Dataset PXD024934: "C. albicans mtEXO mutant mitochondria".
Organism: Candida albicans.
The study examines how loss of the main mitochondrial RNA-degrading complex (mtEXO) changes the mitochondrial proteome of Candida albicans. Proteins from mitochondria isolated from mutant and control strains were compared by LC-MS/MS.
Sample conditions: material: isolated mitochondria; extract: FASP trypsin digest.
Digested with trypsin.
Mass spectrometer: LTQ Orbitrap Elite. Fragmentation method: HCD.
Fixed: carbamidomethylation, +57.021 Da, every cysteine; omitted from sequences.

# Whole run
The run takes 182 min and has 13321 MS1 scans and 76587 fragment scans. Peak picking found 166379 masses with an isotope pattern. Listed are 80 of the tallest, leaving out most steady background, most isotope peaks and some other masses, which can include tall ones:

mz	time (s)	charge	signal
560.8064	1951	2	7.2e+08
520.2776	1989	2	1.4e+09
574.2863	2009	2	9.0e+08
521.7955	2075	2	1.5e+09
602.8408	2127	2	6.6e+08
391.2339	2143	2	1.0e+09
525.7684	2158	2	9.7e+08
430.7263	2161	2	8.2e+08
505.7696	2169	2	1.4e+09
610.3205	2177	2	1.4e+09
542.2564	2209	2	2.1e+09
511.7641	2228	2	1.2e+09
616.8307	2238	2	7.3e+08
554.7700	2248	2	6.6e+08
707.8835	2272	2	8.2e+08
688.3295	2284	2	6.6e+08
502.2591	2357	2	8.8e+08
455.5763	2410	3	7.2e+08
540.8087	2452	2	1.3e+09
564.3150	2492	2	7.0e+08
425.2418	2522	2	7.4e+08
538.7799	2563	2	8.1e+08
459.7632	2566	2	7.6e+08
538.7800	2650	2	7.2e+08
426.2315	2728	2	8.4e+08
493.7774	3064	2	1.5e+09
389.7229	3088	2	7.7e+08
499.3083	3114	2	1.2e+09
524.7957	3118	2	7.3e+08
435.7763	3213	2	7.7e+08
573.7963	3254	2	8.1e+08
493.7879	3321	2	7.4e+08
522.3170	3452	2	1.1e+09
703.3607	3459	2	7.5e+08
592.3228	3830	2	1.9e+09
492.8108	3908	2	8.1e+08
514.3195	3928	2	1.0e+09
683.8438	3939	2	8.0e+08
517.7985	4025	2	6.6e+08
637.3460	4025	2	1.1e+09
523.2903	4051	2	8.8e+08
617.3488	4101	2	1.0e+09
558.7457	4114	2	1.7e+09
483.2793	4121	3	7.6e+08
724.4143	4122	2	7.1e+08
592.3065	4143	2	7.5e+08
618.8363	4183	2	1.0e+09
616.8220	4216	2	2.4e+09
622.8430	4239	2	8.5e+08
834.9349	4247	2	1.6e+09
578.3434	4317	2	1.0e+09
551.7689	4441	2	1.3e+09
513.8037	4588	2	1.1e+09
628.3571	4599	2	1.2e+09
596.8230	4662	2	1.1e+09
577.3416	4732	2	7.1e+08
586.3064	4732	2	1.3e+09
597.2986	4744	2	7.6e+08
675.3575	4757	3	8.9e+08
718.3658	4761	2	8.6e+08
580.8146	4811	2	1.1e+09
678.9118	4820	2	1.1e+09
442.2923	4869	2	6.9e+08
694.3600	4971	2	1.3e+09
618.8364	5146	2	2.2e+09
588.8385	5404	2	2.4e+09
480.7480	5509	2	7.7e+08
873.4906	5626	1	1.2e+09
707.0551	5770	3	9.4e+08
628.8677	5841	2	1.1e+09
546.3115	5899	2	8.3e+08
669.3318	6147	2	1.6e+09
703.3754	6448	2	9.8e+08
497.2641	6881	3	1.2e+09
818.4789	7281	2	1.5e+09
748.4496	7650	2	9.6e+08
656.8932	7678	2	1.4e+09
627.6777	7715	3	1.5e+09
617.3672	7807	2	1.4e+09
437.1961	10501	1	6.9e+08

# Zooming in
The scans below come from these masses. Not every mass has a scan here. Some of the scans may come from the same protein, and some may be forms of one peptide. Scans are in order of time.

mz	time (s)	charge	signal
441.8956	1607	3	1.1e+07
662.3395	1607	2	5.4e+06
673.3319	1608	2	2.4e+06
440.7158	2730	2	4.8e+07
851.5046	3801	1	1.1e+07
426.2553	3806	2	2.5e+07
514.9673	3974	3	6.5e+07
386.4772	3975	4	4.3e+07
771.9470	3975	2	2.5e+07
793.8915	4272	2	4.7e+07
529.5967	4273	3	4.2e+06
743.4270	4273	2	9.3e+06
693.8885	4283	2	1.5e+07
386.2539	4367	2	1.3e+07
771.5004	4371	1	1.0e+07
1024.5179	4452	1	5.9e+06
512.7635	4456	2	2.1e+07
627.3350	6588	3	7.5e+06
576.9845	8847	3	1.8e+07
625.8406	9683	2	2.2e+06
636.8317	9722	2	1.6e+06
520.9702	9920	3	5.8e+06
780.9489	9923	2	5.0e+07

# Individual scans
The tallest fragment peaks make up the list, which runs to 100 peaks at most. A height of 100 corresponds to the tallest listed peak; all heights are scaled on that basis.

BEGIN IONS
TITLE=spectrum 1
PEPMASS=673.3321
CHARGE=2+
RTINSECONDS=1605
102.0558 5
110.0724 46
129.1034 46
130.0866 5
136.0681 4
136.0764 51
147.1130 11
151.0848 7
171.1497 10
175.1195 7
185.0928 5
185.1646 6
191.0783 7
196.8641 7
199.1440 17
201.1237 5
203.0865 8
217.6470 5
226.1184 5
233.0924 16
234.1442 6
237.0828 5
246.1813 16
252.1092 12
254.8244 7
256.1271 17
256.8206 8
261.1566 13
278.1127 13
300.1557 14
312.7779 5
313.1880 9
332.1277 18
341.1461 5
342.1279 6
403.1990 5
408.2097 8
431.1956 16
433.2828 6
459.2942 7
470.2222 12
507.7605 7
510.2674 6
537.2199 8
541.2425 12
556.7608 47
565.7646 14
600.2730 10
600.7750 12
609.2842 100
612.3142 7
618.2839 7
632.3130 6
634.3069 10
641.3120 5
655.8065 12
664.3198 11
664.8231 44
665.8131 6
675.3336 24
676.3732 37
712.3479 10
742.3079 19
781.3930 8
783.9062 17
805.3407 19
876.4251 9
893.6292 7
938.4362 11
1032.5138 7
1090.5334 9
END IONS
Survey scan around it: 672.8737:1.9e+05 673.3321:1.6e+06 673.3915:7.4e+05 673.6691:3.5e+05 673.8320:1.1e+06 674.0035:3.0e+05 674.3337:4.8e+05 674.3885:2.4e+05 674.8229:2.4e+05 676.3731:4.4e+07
Peptide: HNRPEIEVDSK plus a sodium ion in place of a proton (+21.982 Da), site not determined (prob. 90%)
Fragment assignments: 147.1130 y1 +K, 234.1442 y2 +S, 470.2222 y4 +VD(+21.98), 712.3479 y6 +IE, 938.4362 y8 +PE, 252.1092 b2 +HN, 408.2097 b3 +R, 634.3069 b5 +PE, 876.4251 b7 +IE, 556.7608 b9²⁺ +VD(+21.98), 600.2730 b10²⁺ +S, 129.1034 y1-H2O, 130.0866 y1-NH3, 664.3198 precursor-H2O²⁺, 102.0558 imm(E), 110.0724 imm(H), 600.7750 b10²⁺ 13C

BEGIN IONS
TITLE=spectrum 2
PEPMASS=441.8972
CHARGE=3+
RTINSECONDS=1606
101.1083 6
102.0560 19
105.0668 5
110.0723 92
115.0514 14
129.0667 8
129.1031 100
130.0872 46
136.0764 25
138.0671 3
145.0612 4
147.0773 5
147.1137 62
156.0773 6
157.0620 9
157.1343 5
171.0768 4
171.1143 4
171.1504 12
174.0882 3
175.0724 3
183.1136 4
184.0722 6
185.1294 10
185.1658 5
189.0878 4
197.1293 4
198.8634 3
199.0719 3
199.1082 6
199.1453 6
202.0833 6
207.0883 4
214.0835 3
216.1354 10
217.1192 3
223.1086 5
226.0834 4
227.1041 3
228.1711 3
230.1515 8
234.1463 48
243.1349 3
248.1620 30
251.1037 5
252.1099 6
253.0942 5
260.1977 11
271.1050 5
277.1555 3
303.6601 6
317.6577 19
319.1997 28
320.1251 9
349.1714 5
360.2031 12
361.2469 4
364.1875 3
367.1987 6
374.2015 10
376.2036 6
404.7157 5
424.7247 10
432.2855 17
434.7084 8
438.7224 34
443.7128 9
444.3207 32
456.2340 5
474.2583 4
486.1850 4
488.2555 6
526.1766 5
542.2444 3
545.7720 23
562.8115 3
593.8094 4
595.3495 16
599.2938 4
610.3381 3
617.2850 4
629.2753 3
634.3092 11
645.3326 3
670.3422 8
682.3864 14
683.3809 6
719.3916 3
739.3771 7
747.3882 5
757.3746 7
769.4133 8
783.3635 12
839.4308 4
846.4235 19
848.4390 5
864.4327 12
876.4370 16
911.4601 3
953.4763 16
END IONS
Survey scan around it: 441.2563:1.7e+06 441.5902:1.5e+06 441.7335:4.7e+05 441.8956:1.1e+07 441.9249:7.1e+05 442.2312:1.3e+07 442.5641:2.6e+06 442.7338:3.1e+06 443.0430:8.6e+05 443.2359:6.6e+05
Compared with scan 1, the neutral mass is about 21.98 Da lighter. The peaks in common include scan 1's b2, b5, b7, y1 and y2. Shifted by that mass, divided by the ion's charge: that scan's b9²⁺ to 545.7720.
Peptide: HNRPEIEVDSK (prob. 99%)
Fragment assignments: 147.1137 y1 +K, 234.1463 y2 +S, 349.1714 y3 +D, 593.8094 y10²⁺, 252.1099 b2 +HN, 634.3092 b5 +RPE, 317.6577 b5²⁺, 747.3882 b6 +I, 374.2015 b6²⁺, 876.4370 b7 +E, 438.7224 b7²⁺, 488.2555 b8²⁺ +V, 545.7720 b9²⁺ +D, 129.1031 y1-H2O, 130.0872 y1-NH3, 216.1354 y2-H2O, 217.1192 y2-NH3, 617.2850 b5-NH3, 848.4390 a7, 101.1083 imm(K), 102.0560 imm(E), 110.0723 imm(H)

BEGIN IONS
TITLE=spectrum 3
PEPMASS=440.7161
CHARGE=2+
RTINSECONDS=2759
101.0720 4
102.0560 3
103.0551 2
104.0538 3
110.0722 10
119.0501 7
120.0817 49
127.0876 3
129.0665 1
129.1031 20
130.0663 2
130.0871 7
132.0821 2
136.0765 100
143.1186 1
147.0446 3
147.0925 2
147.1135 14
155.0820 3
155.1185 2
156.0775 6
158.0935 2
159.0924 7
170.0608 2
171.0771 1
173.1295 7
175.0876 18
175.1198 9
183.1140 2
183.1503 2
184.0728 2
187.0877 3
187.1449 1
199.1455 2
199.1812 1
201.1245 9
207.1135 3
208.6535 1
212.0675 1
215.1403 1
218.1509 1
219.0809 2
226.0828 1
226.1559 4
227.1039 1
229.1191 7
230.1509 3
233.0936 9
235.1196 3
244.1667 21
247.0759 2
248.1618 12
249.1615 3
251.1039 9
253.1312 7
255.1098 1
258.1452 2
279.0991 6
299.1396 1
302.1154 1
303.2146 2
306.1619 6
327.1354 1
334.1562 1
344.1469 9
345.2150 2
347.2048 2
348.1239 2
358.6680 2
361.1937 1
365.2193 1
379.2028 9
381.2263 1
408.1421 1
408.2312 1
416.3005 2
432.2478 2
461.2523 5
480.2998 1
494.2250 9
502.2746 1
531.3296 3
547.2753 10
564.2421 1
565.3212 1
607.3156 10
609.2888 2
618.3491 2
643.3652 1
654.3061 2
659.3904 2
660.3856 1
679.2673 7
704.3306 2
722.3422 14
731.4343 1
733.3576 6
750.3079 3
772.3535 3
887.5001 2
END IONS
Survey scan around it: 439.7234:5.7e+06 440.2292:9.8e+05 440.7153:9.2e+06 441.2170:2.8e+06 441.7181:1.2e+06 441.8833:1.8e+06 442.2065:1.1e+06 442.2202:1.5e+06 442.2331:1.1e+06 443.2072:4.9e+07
Peptide: FWDSTPK (prob. 99%)
Fragment assignments: 147.1135 y1 +K, 244.1667 y2 +P, 345.2150 y3 +T, 432.2478 y4 +S, 547.2753 y5 +D, 733.3576 y6 +W, 334.1562 b2 +FW, 129.1031 y1-H2O, 130.0871 y1-NH3, 226.1559 y2-H2O, 358.6680 y6-NH3²⁺, 306.1619 a2, 120.0817 imm(F), 159.0924 imm(W)

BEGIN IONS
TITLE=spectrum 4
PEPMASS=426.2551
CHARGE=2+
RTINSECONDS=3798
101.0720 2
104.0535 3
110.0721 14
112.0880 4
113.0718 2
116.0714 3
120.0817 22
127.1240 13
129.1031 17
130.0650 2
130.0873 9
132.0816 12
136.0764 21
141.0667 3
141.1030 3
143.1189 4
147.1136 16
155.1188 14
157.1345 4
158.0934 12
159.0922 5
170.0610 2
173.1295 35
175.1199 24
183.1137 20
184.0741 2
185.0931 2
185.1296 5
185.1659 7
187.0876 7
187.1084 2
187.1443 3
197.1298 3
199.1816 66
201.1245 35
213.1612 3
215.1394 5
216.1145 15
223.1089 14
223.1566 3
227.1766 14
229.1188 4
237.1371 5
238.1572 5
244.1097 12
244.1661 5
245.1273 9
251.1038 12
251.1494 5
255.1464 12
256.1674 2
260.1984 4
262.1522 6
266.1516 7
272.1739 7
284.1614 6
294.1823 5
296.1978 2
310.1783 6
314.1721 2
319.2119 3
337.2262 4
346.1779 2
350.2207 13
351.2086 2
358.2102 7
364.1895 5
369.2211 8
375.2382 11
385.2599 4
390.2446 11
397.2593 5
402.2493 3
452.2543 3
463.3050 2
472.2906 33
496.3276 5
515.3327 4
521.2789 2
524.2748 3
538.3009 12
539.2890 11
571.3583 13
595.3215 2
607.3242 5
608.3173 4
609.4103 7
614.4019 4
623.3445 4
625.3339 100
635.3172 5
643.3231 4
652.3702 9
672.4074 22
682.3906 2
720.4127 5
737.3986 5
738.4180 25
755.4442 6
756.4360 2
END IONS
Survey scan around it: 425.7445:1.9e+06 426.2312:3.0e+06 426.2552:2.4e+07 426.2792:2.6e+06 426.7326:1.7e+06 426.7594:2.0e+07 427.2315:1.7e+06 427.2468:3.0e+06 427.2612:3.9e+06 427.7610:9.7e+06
Peptide: LLSYLSR (prob. 99%)
Fragment assignments: 175.1199 y1 +R, 262.1522 y2 +S, 375.2382 y3 +L, 538.3009 y4 +Y, 625.3339 y5 +S, 738.4180 y6 +L, 227.1766 b2 +LL, 158.0934 y1-NH3, 245.1273 y2-NH3, 358.2102 y3-NH3, 521.2789 y4-NH3, 607.3242 y5-H2O, 720.4127 y6-H2O, 296.1978 b3-H2O, 199.1816 a2, 346.1779 int. LSY-H2O, 364.1895 int. LSY, 112.0880 imm(R-NH3), 136.0764 imm(Y)

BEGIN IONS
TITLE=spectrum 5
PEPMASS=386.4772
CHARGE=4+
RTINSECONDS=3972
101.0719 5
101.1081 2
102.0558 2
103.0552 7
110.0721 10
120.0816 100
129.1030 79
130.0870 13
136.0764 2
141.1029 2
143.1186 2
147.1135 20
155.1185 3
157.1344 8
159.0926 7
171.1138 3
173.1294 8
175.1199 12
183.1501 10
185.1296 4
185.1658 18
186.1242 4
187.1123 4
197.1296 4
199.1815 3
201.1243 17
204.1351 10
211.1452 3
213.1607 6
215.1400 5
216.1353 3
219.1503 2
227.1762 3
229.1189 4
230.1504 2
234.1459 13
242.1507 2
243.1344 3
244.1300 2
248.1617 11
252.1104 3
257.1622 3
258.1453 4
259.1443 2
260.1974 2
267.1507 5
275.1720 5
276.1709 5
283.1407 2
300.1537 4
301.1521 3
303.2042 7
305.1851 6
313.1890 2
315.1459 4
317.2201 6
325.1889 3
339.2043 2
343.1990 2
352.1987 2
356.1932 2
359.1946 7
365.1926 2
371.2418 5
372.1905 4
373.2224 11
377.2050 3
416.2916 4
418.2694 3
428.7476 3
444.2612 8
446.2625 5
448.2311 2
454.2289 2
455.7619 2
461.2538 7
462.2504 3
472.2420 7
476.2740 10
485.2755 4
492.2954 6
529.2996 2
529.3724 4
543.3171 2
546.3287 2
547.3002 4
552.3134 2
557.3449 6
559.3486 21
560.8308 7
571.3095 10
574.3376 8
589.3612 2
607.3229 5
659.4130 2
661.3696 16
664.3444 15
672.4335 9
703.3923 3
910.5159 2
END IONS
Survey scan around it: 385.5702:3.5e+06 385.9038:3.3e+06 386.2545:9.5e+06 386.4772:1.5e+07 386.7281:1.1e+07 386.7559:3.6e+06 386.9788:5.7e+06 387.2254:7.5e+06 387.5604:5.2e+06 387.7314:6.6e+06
Peptide: FFKPINHLQLASK (prob. 99%)
Fragment assignments: 147.1135 y1 +K, 234.1459 y2 +S, 305.1851 y3 +A, 418.2694 y4 +L, 546.3287 y5 +Q, 659.4130 y6 +L, 910.5159 y8 +NH, 455.7619 y8²⁺, 560.8308 y10²⁺ +PI, 129.1030 y1-H2O, 130.0870 y1-NH3, 216.1353 y2-H2O, 201.1243 y4-NH3²⁺, 529.2996 y5-NH3, 552.3134 y10-NH3²⁺, 267.1507 a2, 313.1890 int. QLA, 325.1889 int. PIN, 365.1926 int. INH, 462.2504 int. PINH, 492.2954 int. HLQL, 703.3923 int. PINHLQ, 101.0719 imm(Q), 101.1081 imm(K), 110.0721 imm(H), 120.0816 imm(F)

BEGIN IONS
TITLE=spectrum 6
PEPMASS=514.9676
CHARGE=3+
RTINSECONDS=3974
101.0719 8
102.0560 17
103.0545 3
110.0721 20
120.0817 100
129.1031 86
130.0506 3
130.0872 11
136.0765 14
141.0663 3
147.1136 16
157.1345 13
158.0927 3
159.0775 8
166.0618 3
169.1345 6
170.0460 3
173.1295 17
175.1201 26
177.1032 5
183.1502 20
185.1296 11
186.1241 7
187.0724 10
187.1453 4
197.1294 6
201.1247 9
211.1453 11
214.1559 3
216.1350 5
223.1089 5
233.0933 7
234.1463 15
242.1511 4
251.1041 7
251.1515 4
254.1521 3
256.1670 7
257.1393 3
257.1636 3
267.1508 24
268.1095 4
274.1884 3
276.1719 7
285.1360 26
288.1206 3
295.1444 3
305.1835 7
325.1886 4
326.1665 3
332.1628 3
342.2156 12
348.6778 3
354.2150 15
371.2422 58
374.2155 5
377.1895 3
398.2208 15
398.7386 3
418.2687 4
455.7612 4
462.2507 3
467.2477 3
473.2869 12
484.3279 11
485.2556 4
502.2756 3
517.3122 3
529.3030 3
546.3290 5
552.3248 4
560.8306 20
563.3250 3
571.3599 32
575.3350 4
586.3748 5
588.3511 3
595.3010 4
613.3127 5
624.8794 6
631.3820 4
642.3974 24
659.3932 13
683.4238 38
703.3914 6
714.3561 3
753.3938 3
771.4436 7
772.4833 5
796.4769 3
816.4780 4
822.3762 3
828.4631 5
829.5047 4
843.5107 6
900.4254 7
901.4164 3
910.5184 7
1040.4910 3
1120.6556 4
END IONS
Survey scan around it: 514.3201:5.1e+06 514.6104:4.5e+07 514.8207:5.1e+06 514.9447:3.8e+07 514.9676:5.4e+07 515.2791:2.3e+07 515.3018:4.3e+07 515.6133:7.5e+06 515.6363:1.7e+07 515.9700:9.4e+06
Same neutral mass as scan 5, at another charge and at about the same time. Shared peaks include that scan's y1, y2, y3, y4, y5, y8, y8²⁺ and y10²⁺.
Peptide: FFKPINHLQLASK (prob. 99%)
Fragment assignments: 147.1136 y1 +K, 234.1463 y2 +S, 305.1835 y3 +A, 418.2687 y4 +L, 546.3290 y5 +Q, 796.4769 y7 +HL, 398.7386 y7²⁺, 910.5184 y8 +N, 455.7612 y8²⁺, 1120.6556 y10 +PI, 560.8306 y10²⁺, 624.8794 y11²⁺ +K, 295.1444 b2 +FF, 374.2155 b6²⁺, 129.1031 y1-H2O, 130.0872 y1-NH3, 216.1350 y2-H2O, 201.1247 y4-NH3²⁺, 529.3030 y5-NH3, 267.1508 a2, 325.1886 int. PIN, 462.2507 int. PINH, 575.3350 int. PINHL, 703.3914 int. PINHLQ, 101.0719 imm(Q), 110.0721 imm(H), 120.0817 imm(F)
Likely interfering peptide: FHLSQTGEASIPVR (3+, m/z 514.61): 175.1201 y1, 274.1884 y2, 285.1360 b2, 371.2422 y3, 398.2208 b3, 484.3279 y4, 485.2556 b4, 571.3599 y5, 613.3127 b5, 642.3974 y6, 771.4436 y7, 828.4631 y8, 900.4254 b8

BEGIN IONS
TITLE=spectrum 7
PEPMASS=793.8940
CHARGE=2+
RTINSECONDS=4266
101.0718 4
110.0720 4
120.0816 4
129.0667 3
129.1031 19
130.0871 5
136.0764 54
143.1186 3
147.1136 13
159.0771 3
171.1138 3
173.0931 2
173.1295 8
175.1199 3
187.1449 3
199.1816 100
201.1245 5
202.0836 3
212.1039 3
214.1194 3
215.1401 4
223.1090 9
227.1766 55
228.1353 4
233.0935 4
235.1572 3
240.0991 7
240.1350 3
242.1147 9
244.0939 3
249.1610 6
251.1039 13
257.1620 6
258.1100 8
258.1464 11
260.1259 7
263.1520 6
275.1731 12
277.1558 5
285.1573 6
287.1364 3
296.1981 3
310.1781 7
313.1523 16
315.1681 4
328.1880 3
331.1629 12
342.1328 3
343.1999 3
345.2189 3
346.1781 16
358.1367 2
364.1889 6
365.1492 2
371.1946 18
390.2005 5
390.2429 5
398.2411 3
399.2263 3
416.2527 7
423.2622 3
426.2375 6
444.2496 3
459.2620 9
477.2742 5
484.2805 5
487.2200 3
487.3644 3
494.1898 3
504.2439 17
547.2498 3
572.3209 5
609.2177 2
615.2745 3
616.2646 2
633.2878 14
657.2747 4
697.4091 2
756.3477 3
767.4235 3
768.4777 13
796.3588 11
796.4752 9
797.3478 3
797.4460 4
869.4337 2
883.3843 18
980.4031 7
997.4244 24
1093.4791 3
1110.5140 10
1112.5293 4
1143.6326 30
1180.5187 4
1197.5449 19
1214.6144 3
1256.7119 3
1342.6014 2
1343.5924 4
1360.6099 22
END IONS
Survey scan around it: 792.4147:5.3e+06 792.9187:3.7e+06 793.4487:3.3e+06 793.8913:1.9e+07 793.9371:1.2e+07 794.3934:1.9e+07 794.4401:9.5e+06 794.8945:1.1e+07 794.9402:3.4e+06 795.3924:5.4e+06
Peptide: IIYSLNSYENDQK (prob. 99%)
Fragment assignments: 147.1136 y1 +K, 275.1731 y2 +Q, 390.2005 y3 +D, 504.2439 y4 +N, 633.2878 y5 +E, 796.3588 y6 +Y, 883.3843 y7 +S, 997.4244 y8 +N, 1110.5140 y9 +L, 1197.5449 y10 +S, 1360.6099 y11 +Y, 227.1766 b2 +II, 390.2429 b3 +Y, 477.2742 b4 +S, 129.1031 y1-H2O, 130.0871 y1-NH3, 257.1620 y2-H2O, 258.1464 y2-NH3, 487.2200 y4-NH3, 615.2745 y5-H2O, 616.2646 y5-NH3, 980.4031 y8-NH3, 1093.4791 y9-NH3, 547.2498 y9-NH3²⁺, 1180.5187 y10-NH3, 1342.6014 y11-H2O, 1343.5924 y11-NH3, 459.2620 b4-H2O, 199.1816 a2, 173.1295 int. SL-CO, 201.1245 int. SL, 202.0836 int. NS, 223.1090 int. YS-CO, 228.1353 int. LN, 233.0935 int. YS-H2O, 244.0939 int. EN, 249.1610 int. IY-CO, 251.1039 int. YS, 277.1558 int. IY, 315.1681 int. SLN, 346.1781 int. IYS-H2O, 358.1367 int. NDQ, 364.1889 int. IYS, 365.1492 int. NSY, 494.1898 int. NSYE, 101.0718 imm(Q), 136.0764 imm(Y)
Likely interfering peptide: TGTALPDETVDVLKK (2+, m/z 793.94): 159.0771 b2, 260.1259 b3, 331.1629 b4, 444.2496 b5, 487.3644 y4, 1143.6326 y10, 1256.7119 y11

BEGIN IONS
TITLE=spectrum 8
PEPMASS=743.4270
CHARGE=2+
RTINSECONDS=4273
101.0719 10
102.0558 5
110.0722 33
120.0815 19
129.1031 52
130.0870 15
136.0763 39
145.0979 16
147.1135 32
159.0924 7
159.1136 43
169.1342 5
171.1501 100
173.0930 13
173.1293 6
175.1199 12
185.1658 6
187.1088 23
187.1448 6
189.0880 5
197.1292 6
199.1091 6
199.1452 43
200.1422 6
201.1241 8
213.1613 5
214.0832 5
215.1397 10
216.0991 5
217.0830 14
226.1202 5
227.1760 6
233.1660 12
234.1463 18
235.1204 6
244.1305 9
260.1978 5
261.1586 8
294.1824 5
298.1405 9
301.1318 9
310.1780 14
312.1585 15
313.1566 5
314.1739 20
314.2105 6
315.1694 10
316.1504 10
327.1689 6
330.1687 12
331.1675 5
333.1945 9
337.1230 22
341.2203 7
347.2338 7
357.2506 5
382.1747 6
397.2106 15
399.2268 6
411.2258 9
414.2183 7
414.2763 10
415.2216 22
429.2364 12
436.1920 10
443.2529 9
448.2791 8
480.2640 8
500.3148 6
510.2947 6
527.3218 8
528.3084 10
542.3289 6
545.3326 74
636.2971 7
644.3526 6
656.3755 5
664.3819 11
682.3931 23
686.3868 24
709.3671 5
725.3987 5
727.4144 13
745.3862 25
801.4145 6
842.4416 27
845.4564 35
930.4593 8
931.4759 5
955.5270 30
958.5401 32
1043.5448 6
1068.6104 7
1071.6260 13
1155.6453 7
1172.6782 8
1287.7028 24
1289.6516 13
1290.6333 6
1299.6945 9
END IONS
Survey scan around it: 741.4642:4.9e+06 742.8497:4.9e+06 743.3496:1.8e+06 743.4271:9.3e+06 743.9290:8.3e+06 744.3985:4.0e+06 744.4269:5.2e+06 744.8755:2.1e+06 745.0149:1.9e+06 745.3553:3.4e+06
Peptide: VVDTLIYHPTLSK (prob. 90%)
Fragment assignments: 147.1135 y1 +K, 234.1463 y2 +S, 347.2338 y3 +L, 448.2791 y4 +T, 545.3326 y5 +P, 682.3931 y6 +H, 845.4564 y7 +Y, 958.5401 y8 +I, 1071.6260 y9 +L, 1172.6782 y10 +T, 1287.7028 y11 +D, 644.3526 y11²⁺, 199.1452 b2 +VV, 314.1739 b3 +D, 415.2216 b4 +T, 528.3084 b5 +L, 129.1031 y1-H2O, 130.0870 y1-NH3, 527.3218 y5-H2O, 664.3819 y6-H2O, 1155.6453 y10-NH3, 397.2106 b4-H2O, 510.2947 b5-H2O, 171.1501 a2, 500.3148 a5, 173.1293 int. LS-CO, 187.1448 int. TL-CO, 189.0880 int. DT-CO, 197.1292 int. TL-H2O, 199.1091 int. PT, 201.1241 int. LS, 215.1397 int. TL, 217.0830 int. DT, 227.1760 int. LI, 235.1204 int. HP, 298.1405 int. VDT-H2O, 301.1318 int. YH, 312.1585 int. DTL-H2O, 316.1504 int. VDT, 330.1687 int. DTL, 399.2268 int. PTLS, 414.2183 int. IYH, 429.2364 int. VDTL, 443.2529 int. DTLI, 110.0722 imm(H), 136.0763 imm(Y)
Likely interfering peptide: SVGSSIIDANQGPIK (2+, m/z 743.40): 187.1088 b2, 244.1305 b3, 260.1978 y2, 357.2506 y3, 414.2763 y4, 542.3289 y5, 656.3755 y6, 727.4144 y7, 842.4416 y8, 955.5270 y9, 1068.6104 y10, 1299.6945 y13

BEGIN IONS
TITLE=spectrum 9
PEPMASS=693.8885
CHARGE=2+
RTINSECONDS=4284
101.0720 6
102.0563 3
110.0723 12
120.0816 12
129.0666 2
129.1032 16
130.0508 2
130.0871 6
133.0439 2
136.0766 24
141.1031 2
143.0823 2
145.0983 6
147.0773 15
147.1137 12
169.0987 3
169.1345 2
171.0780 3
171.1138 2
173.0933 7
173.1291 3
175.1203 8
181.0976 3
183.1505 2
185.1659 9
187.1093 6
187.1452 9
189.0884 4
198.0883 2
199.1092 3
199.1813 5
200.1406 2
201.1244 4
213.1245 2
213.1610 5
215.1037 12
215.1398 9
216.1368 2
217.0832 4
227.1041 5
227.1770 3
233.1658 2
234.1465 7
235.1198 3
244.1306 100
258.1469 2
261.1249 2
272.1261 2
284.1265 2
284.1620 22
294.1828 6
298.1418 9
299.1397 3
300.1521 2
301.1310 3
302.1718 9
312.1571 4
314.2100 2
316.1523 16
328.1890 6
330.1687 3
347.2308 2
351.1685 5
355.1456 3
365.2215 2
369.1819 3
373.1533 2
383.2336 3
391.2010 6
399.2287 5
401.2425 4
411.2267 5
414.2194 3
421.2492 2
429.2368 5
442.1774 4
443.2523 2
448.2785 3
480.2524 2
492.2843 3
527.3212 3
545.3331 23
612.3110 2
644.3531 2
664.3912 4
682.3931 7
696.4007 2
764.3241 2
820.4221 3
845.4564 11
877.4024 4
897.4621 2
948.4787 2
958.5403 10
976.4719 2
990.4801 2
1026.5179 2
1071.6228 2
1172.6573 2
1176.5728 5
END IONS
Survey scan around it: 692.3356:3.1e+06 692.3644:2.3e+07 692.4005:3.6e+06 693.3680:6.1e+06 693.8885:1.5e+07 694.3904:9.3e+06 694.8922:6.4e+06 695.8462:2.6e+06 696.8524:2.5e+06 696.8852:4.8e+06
Compared with scan 8, this peptide measures about 99.08 Da lighter. Recurring here: that scan's y3, y4, y5, y6, y7, y8, y9 and y11²⁺. Moved by the same mass: that scan's b3 to 215.1037 (b2 here), b4 to 316.1523 (b3 here), b5 to 429.2368 (b4 here).
Peptide: VDTLIYHPTLSK (prob. 99%)
Fragment assignments: 147.1137 y1 +K, 234.1465 y2 +S, 347.2308 y3 +L, 448.2785 y4 +T, 545.3331 y5 +P, 682.3931 y6 +H, 845.4564 y7 +Y, 958.5403 y8 +I, 1071.6228 y9 +L, 644.3531 y11²⁺ +DT, 215.1037 b2 +VD, 316.1523 b3 +T, 429.2368 b4 +L, 129.1032 y1-H2O, 130.0871 y1-NH3, 216.1368 y2-H2O, 527.3212 y5-H2O, 298.1418 b3-H2O, 411.2267 b4-H2O, 187.1093 a2, 401.2425 a4, 284.1620 int. TLS-H2O, 302.1718 int. TLS, 312.1571 int. DTL-H2O, 330.1687 int. DTL, 399.2287 int. PTLS, 443.2523 int. DTLI, 110.0723 imm(H), 136.0766 imm(Y)

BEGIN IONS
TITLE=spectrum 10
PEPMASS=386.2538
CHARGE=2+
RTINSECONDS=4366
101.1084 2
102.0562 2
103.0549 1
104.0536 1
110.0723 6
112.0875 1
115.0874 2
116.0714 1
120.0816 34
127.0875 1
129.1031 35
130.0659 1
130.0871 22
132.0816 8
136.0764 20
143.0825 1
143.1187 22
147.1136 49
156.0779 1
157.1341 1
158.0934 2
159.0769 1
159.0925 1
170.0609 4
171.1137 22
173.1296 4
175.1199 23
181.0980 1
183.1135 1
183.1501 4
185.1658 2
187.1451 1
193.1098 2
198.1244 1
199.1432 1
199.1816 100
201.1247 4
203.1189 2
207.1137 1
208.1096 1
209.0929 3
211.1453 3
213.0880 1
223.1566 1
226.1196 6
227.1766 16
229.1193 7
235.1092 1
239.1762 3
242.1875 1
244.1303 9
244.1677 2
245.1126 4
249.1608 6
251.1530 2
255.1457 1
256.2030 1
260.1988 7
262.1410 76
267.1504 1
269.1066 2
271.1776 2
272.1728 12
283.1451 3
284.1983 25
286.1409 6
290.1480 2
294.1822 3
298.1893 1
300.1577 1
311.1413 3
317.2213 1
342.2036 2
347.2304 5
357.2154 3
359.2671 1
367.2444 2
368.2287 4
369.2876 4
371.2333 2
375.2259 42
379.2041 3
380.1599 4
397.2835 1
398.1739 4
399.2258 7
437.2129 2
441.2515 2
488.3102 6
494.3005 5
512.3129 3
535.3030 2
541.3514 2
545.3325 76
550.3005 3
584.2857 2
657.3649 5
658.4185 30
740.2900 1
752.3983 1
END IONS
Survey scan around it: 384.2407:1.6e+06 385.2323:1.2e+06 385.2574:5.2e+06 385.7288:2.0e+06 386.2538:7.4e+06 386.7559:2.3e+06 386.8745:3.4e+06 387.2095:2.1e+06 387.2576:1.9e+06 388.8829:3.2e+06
Peptide: LLGIIDK (prob. 95%)
Fragment assignments: 147.1136 y1 +K, 262.1410 y2 +D, 375.2259 y3 +I, 488.3102 y4 +I, 545.3325 y5 +G, 658.4185 y6 +L, 227.1766 b2 +LL, 284.1983 b3 +G, 397.2835 b4 +I, 129.1031 y1-H2O, 130.0871 y1-NH3, 244.1303 y2-H2O, 245.1126 y2-NH3, 357.2154 y3-H2O, 199.1816 a2, 256.2030 a3, 369.2876 a4, 143.1187 int. LG-CO, 171.1137 int. LG, 201.1247 int. ID-CO, 229.1193 int. ID, 342.2036 int. IID, 399.2258 int. GIID, 101.1084 imm(K)

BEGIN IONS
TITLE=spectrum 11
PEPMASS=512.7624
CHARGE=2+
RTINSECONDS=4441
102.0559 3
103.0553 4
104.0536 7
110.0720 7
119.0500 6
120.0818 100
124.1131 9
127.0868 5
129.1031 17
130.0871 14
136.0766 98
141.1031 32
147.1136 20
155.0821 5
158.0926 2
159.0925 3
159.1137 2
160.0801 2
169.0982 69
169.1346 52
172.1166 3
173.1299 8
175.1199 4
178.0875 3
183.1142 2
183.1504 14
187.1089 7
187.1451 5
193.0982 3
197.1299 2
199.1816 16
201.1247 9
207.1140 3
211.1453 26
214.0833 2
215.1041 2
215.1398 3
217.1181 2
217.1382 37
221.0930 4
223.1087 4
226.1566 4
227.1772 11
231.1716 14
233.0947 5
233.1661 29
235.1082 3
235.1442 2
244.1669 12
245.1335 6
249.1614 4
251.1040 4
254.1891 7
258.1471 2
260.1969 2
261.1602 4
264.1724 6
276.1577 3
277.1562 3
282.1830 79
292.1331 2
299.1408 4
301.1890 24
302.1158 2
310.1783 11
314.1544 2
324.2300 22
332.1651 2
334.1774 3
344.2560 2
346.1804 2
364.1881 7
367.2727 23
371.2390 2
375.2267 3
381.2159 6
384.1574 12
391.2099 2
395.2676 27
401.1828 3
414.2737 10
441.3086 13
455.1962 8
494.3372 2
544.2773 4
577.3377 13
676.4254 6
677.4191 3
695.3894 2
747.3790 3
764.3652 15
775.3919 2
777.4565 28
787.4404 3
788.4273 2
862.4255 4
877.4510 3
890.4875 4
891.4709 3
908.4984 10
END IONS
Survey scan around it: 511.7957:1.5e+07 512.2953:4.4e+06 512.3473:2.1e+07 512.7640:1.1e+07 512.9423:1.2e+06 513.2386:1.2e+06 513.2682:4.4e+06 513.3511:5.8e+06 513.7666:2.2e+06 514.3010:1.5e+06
Peptide: FLGYYAYK (prob. 99%)
Fragment assignments: 147.1136 y1 +K, 310.1783 y2 +Y, 381.2159 y3 +A, 544.2773 y4 +Y, 764.3652 y6 +GY, 877.4510 y7 +L, 261.1602 b2 +FL, 129.1031 y1-H2O, 130.0871 y1-NH3, 364.1881 y3-NH3, 233.1661 a2, 334.1774 int. LGY, 384.1574 int. GYY, 455.1962 int. GYYA, 120.0818 imm(F), 136.0766 imm(Y)
Likely interfering peptide: IMTVYLGPK (2+, m/z 511.29): 244.1669 y2, 245.1335 b2, 301.1890 y3, 346.1804 b3, 414.2737 y4, 577.3377 y5, 777.4565 y7, 908.4984 y8

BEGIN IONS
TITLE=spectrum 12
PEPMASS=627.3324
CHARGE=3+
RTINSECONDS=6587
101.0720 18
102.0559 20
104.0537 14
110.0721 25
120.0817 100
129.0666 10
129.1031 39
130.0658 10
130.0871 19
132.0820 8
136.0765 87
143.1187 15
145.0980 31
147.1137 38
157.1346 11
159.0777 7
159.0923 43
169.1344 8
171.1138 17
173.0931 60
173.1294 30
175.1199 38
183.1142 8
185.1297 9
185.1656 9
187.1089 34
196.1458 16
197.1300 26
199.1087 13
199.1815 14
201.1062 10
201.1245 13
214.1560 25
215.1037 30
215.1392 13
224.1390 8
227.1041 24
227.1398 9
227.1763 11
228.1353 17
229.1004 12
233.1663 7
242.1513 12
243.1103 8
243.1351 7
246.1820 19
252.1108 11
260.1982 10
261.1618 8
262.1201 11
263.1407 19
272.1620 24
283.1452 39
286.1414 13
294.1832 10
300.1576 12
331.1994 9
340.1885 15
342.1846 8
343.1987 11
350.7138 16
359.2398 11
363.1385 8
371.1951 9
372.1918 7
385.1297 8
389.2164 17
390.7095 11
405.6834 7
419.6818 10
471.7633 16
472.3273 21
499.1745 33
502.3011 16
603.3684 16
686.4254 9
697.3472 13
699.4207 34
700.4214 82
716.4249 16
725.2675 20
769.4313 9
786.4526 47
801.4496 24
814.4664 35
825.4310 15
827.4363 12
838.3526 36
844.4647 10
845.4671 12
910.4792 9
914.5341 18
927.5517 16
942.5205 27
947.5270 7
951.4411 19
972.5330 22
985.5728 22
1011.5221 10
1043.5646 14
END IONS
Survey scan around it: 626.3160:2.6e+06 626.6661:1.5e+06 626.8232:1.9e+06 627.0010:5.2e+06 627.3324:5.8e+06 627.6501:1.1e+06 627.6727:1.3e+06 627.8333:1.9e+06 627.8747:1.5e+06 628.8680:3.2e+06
Peptide: SCHNPELILNPMIIAR picked at isotope +2 (prob. 99%)
Fragment assignments: 175.1199 y1 +R, 359.2398 y3 +IA, 472.3273 y4 +I, 603.3684 y5 +M, 700.4214 y6 +P, 350.7138 y6²⁺, 814.4664 y7 +N, 927.5517 y8 +L, 385.1297 b3 +SCH, 499.1745 b4 +N, 725.2675 b6 +PE, 363.1385 b6²⁺, 838.3526 b7 +L, 419.6818 b7²⁺, 951.4411 b8 +I, 340.1885 int. PEL, 342.1846 int. PMI, 102.0559 imm(E), 104.0537 imm(M), 110.0721 imm(H)

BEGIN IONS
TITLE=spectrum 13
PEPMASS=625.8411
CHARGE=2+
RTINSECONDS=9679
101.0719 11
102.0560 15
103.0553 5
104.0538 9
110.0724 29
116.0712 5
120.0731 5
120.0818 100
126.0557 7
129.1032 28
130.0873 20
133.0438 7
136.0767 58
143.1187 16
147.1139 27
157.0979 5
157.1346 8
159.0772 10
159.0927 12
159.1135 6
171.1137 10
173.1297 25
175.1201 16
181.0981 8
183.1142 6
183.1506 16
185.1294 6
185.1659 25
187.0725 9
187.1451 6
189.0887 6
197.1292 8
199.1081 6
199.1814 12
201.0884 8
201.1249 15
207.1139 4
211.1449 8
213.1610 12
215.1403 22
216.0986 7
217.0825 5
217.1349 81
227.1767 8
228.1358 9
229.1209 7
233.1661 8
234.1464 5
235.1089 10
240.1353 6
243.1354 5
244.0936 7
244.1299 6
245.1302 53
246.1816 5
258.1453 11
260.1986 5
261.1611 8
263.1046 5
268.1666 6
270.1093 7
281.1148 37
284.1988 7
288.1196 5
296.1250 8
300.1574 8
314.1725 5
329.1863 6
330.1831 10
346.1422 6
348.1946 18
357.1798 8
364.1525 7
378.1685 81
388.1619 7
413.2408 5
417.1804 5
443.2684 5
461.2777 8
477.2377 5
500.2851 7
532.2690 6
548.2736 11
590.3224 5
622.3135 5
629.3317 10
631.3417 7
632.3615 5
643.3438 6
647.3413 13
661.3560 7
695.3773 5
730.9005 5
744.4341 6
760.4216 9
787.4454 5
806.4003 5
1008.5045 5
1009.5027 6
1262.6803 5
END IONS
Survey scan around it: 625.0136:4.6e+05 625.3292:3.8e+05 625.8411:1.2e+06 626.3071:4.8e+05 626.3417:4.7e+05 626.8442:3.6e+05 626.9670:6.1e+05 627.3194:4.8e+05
Peptide: IVAESFLIPFD (prob. 99%)
Fragment assignments: 281.1148 y2 +FD, 378.1685 y3 +P, 213.1610 b2 +IV, 284.1988 b3 +A, 413.2408 b4 +E, 647.3413 b6 +SF, 760.4216 b7 +L, 263.1046 y2-H2O, 629.3317 b6-H2O, 185.1659 a2, 270.1093 int. AES-H2O, 288.1196 int. AES, 300.1574 int. VAE, 330.1831 int. SFL-H2O, 346.1422 int. ESF-H2O, 348.1946 int. SFL, 364.1525 int. ESF, 461.2777 int. SFLI, 477.2377 int. ESFL, 102.0560 imm(E), 120.0818 imm(F)

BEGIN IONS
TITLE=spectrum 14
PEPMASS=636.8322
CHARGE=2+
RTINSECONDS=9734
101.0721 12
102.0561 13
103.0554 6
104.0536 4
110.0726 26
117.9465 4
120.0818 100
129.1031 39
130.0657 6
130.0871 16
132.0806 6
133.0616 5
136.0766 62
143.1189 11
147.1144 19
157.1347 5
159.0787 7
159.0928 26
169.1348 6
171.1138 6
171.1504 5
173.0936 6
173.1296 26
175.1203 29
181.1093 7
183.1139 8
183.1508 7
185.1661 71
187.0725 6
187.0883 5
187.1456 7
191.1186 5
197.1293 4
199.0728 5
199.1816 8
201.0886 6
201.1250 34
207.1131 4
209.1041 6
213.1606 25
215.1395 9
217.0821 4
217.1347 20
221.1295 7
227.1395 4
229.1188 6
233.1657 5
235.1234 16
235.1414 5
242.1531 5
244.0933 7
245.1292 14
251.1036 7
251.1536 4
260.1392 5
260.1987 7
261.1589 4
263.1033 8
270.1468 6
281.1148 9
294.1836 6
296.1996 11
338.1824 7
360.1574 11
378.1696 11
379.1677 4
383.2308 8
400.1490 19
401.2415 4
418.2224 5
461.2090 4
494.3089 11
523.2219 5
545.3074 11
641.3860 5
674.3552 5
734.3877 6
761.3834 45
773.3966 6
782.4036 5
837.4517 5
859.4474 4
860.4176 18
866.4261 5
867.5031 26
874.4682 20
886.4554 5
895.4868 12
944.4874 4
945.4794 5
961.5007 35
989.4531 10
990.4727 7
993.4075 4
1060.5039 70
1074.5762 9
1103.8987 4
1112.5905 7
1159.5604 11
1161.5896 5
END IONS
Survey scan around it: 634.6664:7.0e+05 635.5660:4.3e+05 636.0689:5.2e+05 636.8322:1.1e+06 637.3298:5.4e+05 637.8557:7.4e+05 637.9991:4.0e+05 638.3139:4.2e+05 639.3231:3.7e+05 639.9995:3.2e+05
Peptide: unassigned

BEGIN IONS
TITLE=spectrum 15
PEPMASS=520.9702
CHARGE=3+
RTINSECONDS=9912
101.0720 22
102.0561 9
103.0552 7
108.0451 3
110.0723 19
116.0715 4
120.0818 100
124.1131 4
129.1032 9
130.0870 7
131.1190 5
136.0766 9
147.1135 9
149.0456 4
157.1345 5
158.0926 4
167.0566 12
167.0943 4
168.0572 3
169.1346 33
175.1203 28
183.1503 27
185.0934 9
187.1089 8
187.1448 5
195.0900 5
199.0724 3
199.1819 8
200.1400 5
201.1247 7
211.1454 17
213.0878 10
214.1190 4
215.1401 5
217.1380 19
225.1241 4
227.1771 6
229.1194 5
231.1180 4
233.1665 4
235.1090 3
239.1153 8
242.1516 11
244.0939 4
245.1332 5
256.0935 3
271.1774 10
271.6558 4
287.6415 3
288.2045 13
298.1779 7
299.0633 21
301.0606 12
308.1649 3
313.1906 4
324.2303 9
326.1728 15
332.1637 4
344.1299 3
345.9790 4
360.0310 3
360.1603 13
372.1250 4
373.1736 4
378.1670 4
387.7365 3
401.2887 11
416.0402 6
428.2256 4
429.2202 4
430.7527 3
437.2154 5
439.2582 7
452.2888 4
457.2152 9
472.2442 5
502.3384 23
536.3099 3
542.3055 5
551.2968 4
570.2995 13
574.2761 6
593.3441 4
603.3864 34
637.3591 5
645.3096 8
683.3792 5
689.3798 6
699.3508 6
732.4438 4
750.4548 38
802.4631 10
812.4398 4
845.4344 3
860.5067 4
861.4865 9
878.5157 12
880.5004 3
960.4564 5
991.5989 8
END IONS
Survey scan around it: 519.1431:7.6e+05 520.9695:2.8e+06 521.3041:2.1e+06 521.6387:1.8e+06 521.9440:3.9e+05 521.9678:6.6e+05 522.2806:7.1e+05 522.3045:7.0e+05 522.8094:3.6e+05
Peptide: LMDPILQFTTIIR (prob. 99%)
Fragment assignments: 175.1203 y1 +R, 288.2045 y2 +I, 401.2887 y3 +I, 502.3384 y4 +T, 603.3864 y5 +T, 750.4548 y6 +F, 878.5157 y7 +Q, 991.5989 y8 +L, 245.1332 b2 +LM, 360.1603 b3 +D, 457.2152 b4 +P, 570.2995 b5 +I, 683.3792 b6 +L, 158.0926 y1-NH3, 271.1774 y2-NH3, 732.4438 y6-H2O, 860.5067 y7-H2O, 861.4865 y7-NH3, 430.7527 y7-H2O²⁺, 217.1380 a2, 332.1637 a3, 429.2202 a4, 542.3055 a5, 183.1503 int. PI-CO, 185.0934 int. DP-CO, 187.1448 int. TI-CO, 199.1819 int. IL-CO, 211.1454 int. PI, 213.0878 int. DP, 215.1401 int. TI, 227.1771 int. IL, 242.1516 int. LQ, 324.2303 int. PIL, 326.1728 int. DPI, 344.1299 int. MDP, 439.2582 int. DPIL, 452.2888 int. PILQ, 101.0720 imm(Q), 120.0818 imm(F)

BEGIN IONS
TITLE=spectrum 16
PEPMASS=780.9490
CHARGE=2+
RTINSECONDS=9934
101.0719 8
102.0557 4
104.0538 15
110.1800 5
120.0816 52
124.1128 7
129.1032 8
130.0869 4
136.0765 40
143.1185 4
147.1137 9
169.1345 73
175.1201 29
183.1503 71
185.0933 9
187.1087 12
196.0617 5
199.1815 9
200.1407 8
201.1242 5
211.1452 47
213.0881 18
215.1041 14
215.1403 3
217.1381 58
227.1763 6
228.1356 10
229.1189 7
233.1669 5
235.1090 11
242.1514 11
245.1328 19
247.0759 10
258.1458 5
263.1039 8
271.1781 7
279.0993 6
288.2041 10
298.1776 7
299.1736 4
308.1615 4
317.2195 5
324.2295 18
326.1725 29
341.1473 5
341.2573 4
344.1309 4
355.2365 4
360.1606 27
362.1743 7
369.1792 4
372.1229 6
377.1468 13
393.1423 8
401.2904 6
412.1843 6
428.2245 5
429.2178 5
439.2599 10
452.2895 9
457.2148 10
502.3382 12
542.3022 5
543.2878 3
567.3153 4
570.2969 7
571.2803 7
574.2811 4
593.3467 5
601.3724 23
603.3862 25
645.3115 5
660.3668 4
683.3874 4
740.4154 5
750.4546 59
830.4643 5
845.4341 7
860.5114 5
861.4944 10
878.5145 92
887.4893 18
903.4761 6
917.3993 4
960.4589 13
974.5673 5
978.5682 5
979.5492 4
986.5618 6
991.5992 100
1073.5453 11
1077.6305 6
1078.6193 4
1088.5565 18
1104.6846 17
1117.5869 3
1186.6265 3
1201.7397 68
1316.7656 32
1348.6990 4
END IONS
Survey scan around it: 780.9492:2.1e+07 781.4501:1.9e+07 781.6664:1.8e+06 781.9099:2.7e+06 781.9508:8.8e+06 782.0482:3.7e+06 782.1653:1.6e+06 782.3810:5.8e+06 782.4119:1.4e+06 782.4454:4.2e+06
Same neutral mass as scan 15, in a different charge state and at about the same time. The peaks in common include scan 15's y1, y2, y3, y4, y5, y6, y7 and y8.
Peptide: LMDPILQFTTIIR (prob. 99%)
Fragment assignments: 175.1201 y1 +R, 288.2041 y2 +I, 401.2904 y3 +I, 502.3382 y4 +T, 603.3862 y5 +T, 750.4546 y6 +F, 878.5145 y7 +Q, 991.5992 y8 +L, 1104.6846 y9 +I, 1201.7397 y10 +P, 601.3724 y10²⁺, 1316.7656 y11 +D, 245.1328 b2 +LM, 360.1606 b3 +D, 457.2148 b4 +P, 570.2969 b5 +I, 683.3874 b6 +L, 271.1781 y2-NH3, 860.5114 y7-H2O, 861.4944 y7-NH3, 974.5673 y8-NH3, 217.1381 a2, 429.2178 a4, 542.3022 a5, 183.1503 int. PI-CO, 185.0933 int. DP-CO, 199.1815 int. IL-CO, 211.1452 int. PI, 213.0881 int. DP, 215.1403 int. TI, 227.1763 int. IL, 242.1514 int. LQ, 247.0759 int. MD, 324.2295 int. PIL, 326.1725 int. DPI, 344.1309 int. MDP, 355.2365 int. ILQ, 439.2599 int. DPIL, 452.2895 int. PILQ, 101.0719 imm(Q), 104.0538 imm(M), 120.0816 imm(F)

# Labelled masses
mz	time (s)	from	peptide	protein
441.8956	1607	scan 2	HNRPEIEVDSK	ARC19
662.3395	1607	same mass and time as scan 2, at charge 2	HNRPEIEVDSK	ARC19
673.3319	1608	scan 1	HNRPEIEVDSK plus a sodium ion in place of a proton (+21.982 Da), site not determined	ARC19
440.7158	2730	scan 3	FWDSTPK	PEX11
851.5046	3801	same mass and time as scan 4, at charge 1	LLSYLSR	PEX11
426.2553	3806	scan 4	LLSYLSR	PEX11
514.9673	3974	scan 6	FFKPINHLQLASK	PEX11
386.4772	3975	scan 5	FFKPINHLQLASK	PEX11
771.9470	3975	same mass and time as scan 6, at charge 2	FFKPINHLQLASK	PEX11
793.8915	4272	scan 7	IIYSLNSYENDQK	PEX11
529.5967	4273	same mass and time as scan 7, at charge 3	IIYSLNSYENDQK	PEX11
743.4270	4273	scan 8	VVDTLIYHPTLSK	PEX11
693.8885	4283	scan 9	VDTLIYHPTLSK	PEX11
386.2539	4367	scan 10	LLGIIDK	PEX11
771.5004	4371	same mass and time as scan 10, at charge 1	LLGIIDK	PEX11
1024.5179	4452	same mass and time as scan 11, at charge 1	FLGYYAYK	PEX11
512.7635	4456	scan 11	FLGYYAYK	PEX11
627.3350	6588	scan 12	SCHNPELILNPMIIAR picked at isotope +2	ARC19
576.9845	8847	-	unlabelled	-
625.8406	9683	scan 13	IVAESFLIPFD	ARC19
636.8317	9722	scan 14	unlabelled	-
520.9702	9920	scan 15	LMDPILQFTTIIR	PEX11
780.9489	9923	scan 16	LMDPILQFTTIIR	PEX11

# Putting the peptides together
- Scans 1, 2, 12 and 13: 3 peptides of Actin-related protein 2/3 complex subunit 4 (ARC19, A0A1D8PRU4). These scans cover residues 33-59 and 163-173 of its 173 residues.
- Scans 3, 4, 5, 6, 7, 8, 9, 10, 11, 15 and 16: 9 peptides of Pex11p (PEX11, A0A1D8PQD7). These scans cover residues 2-14, 18-24, 31-45, 72-84, 90-102, 120-126 and 154-166 of its 245 residues.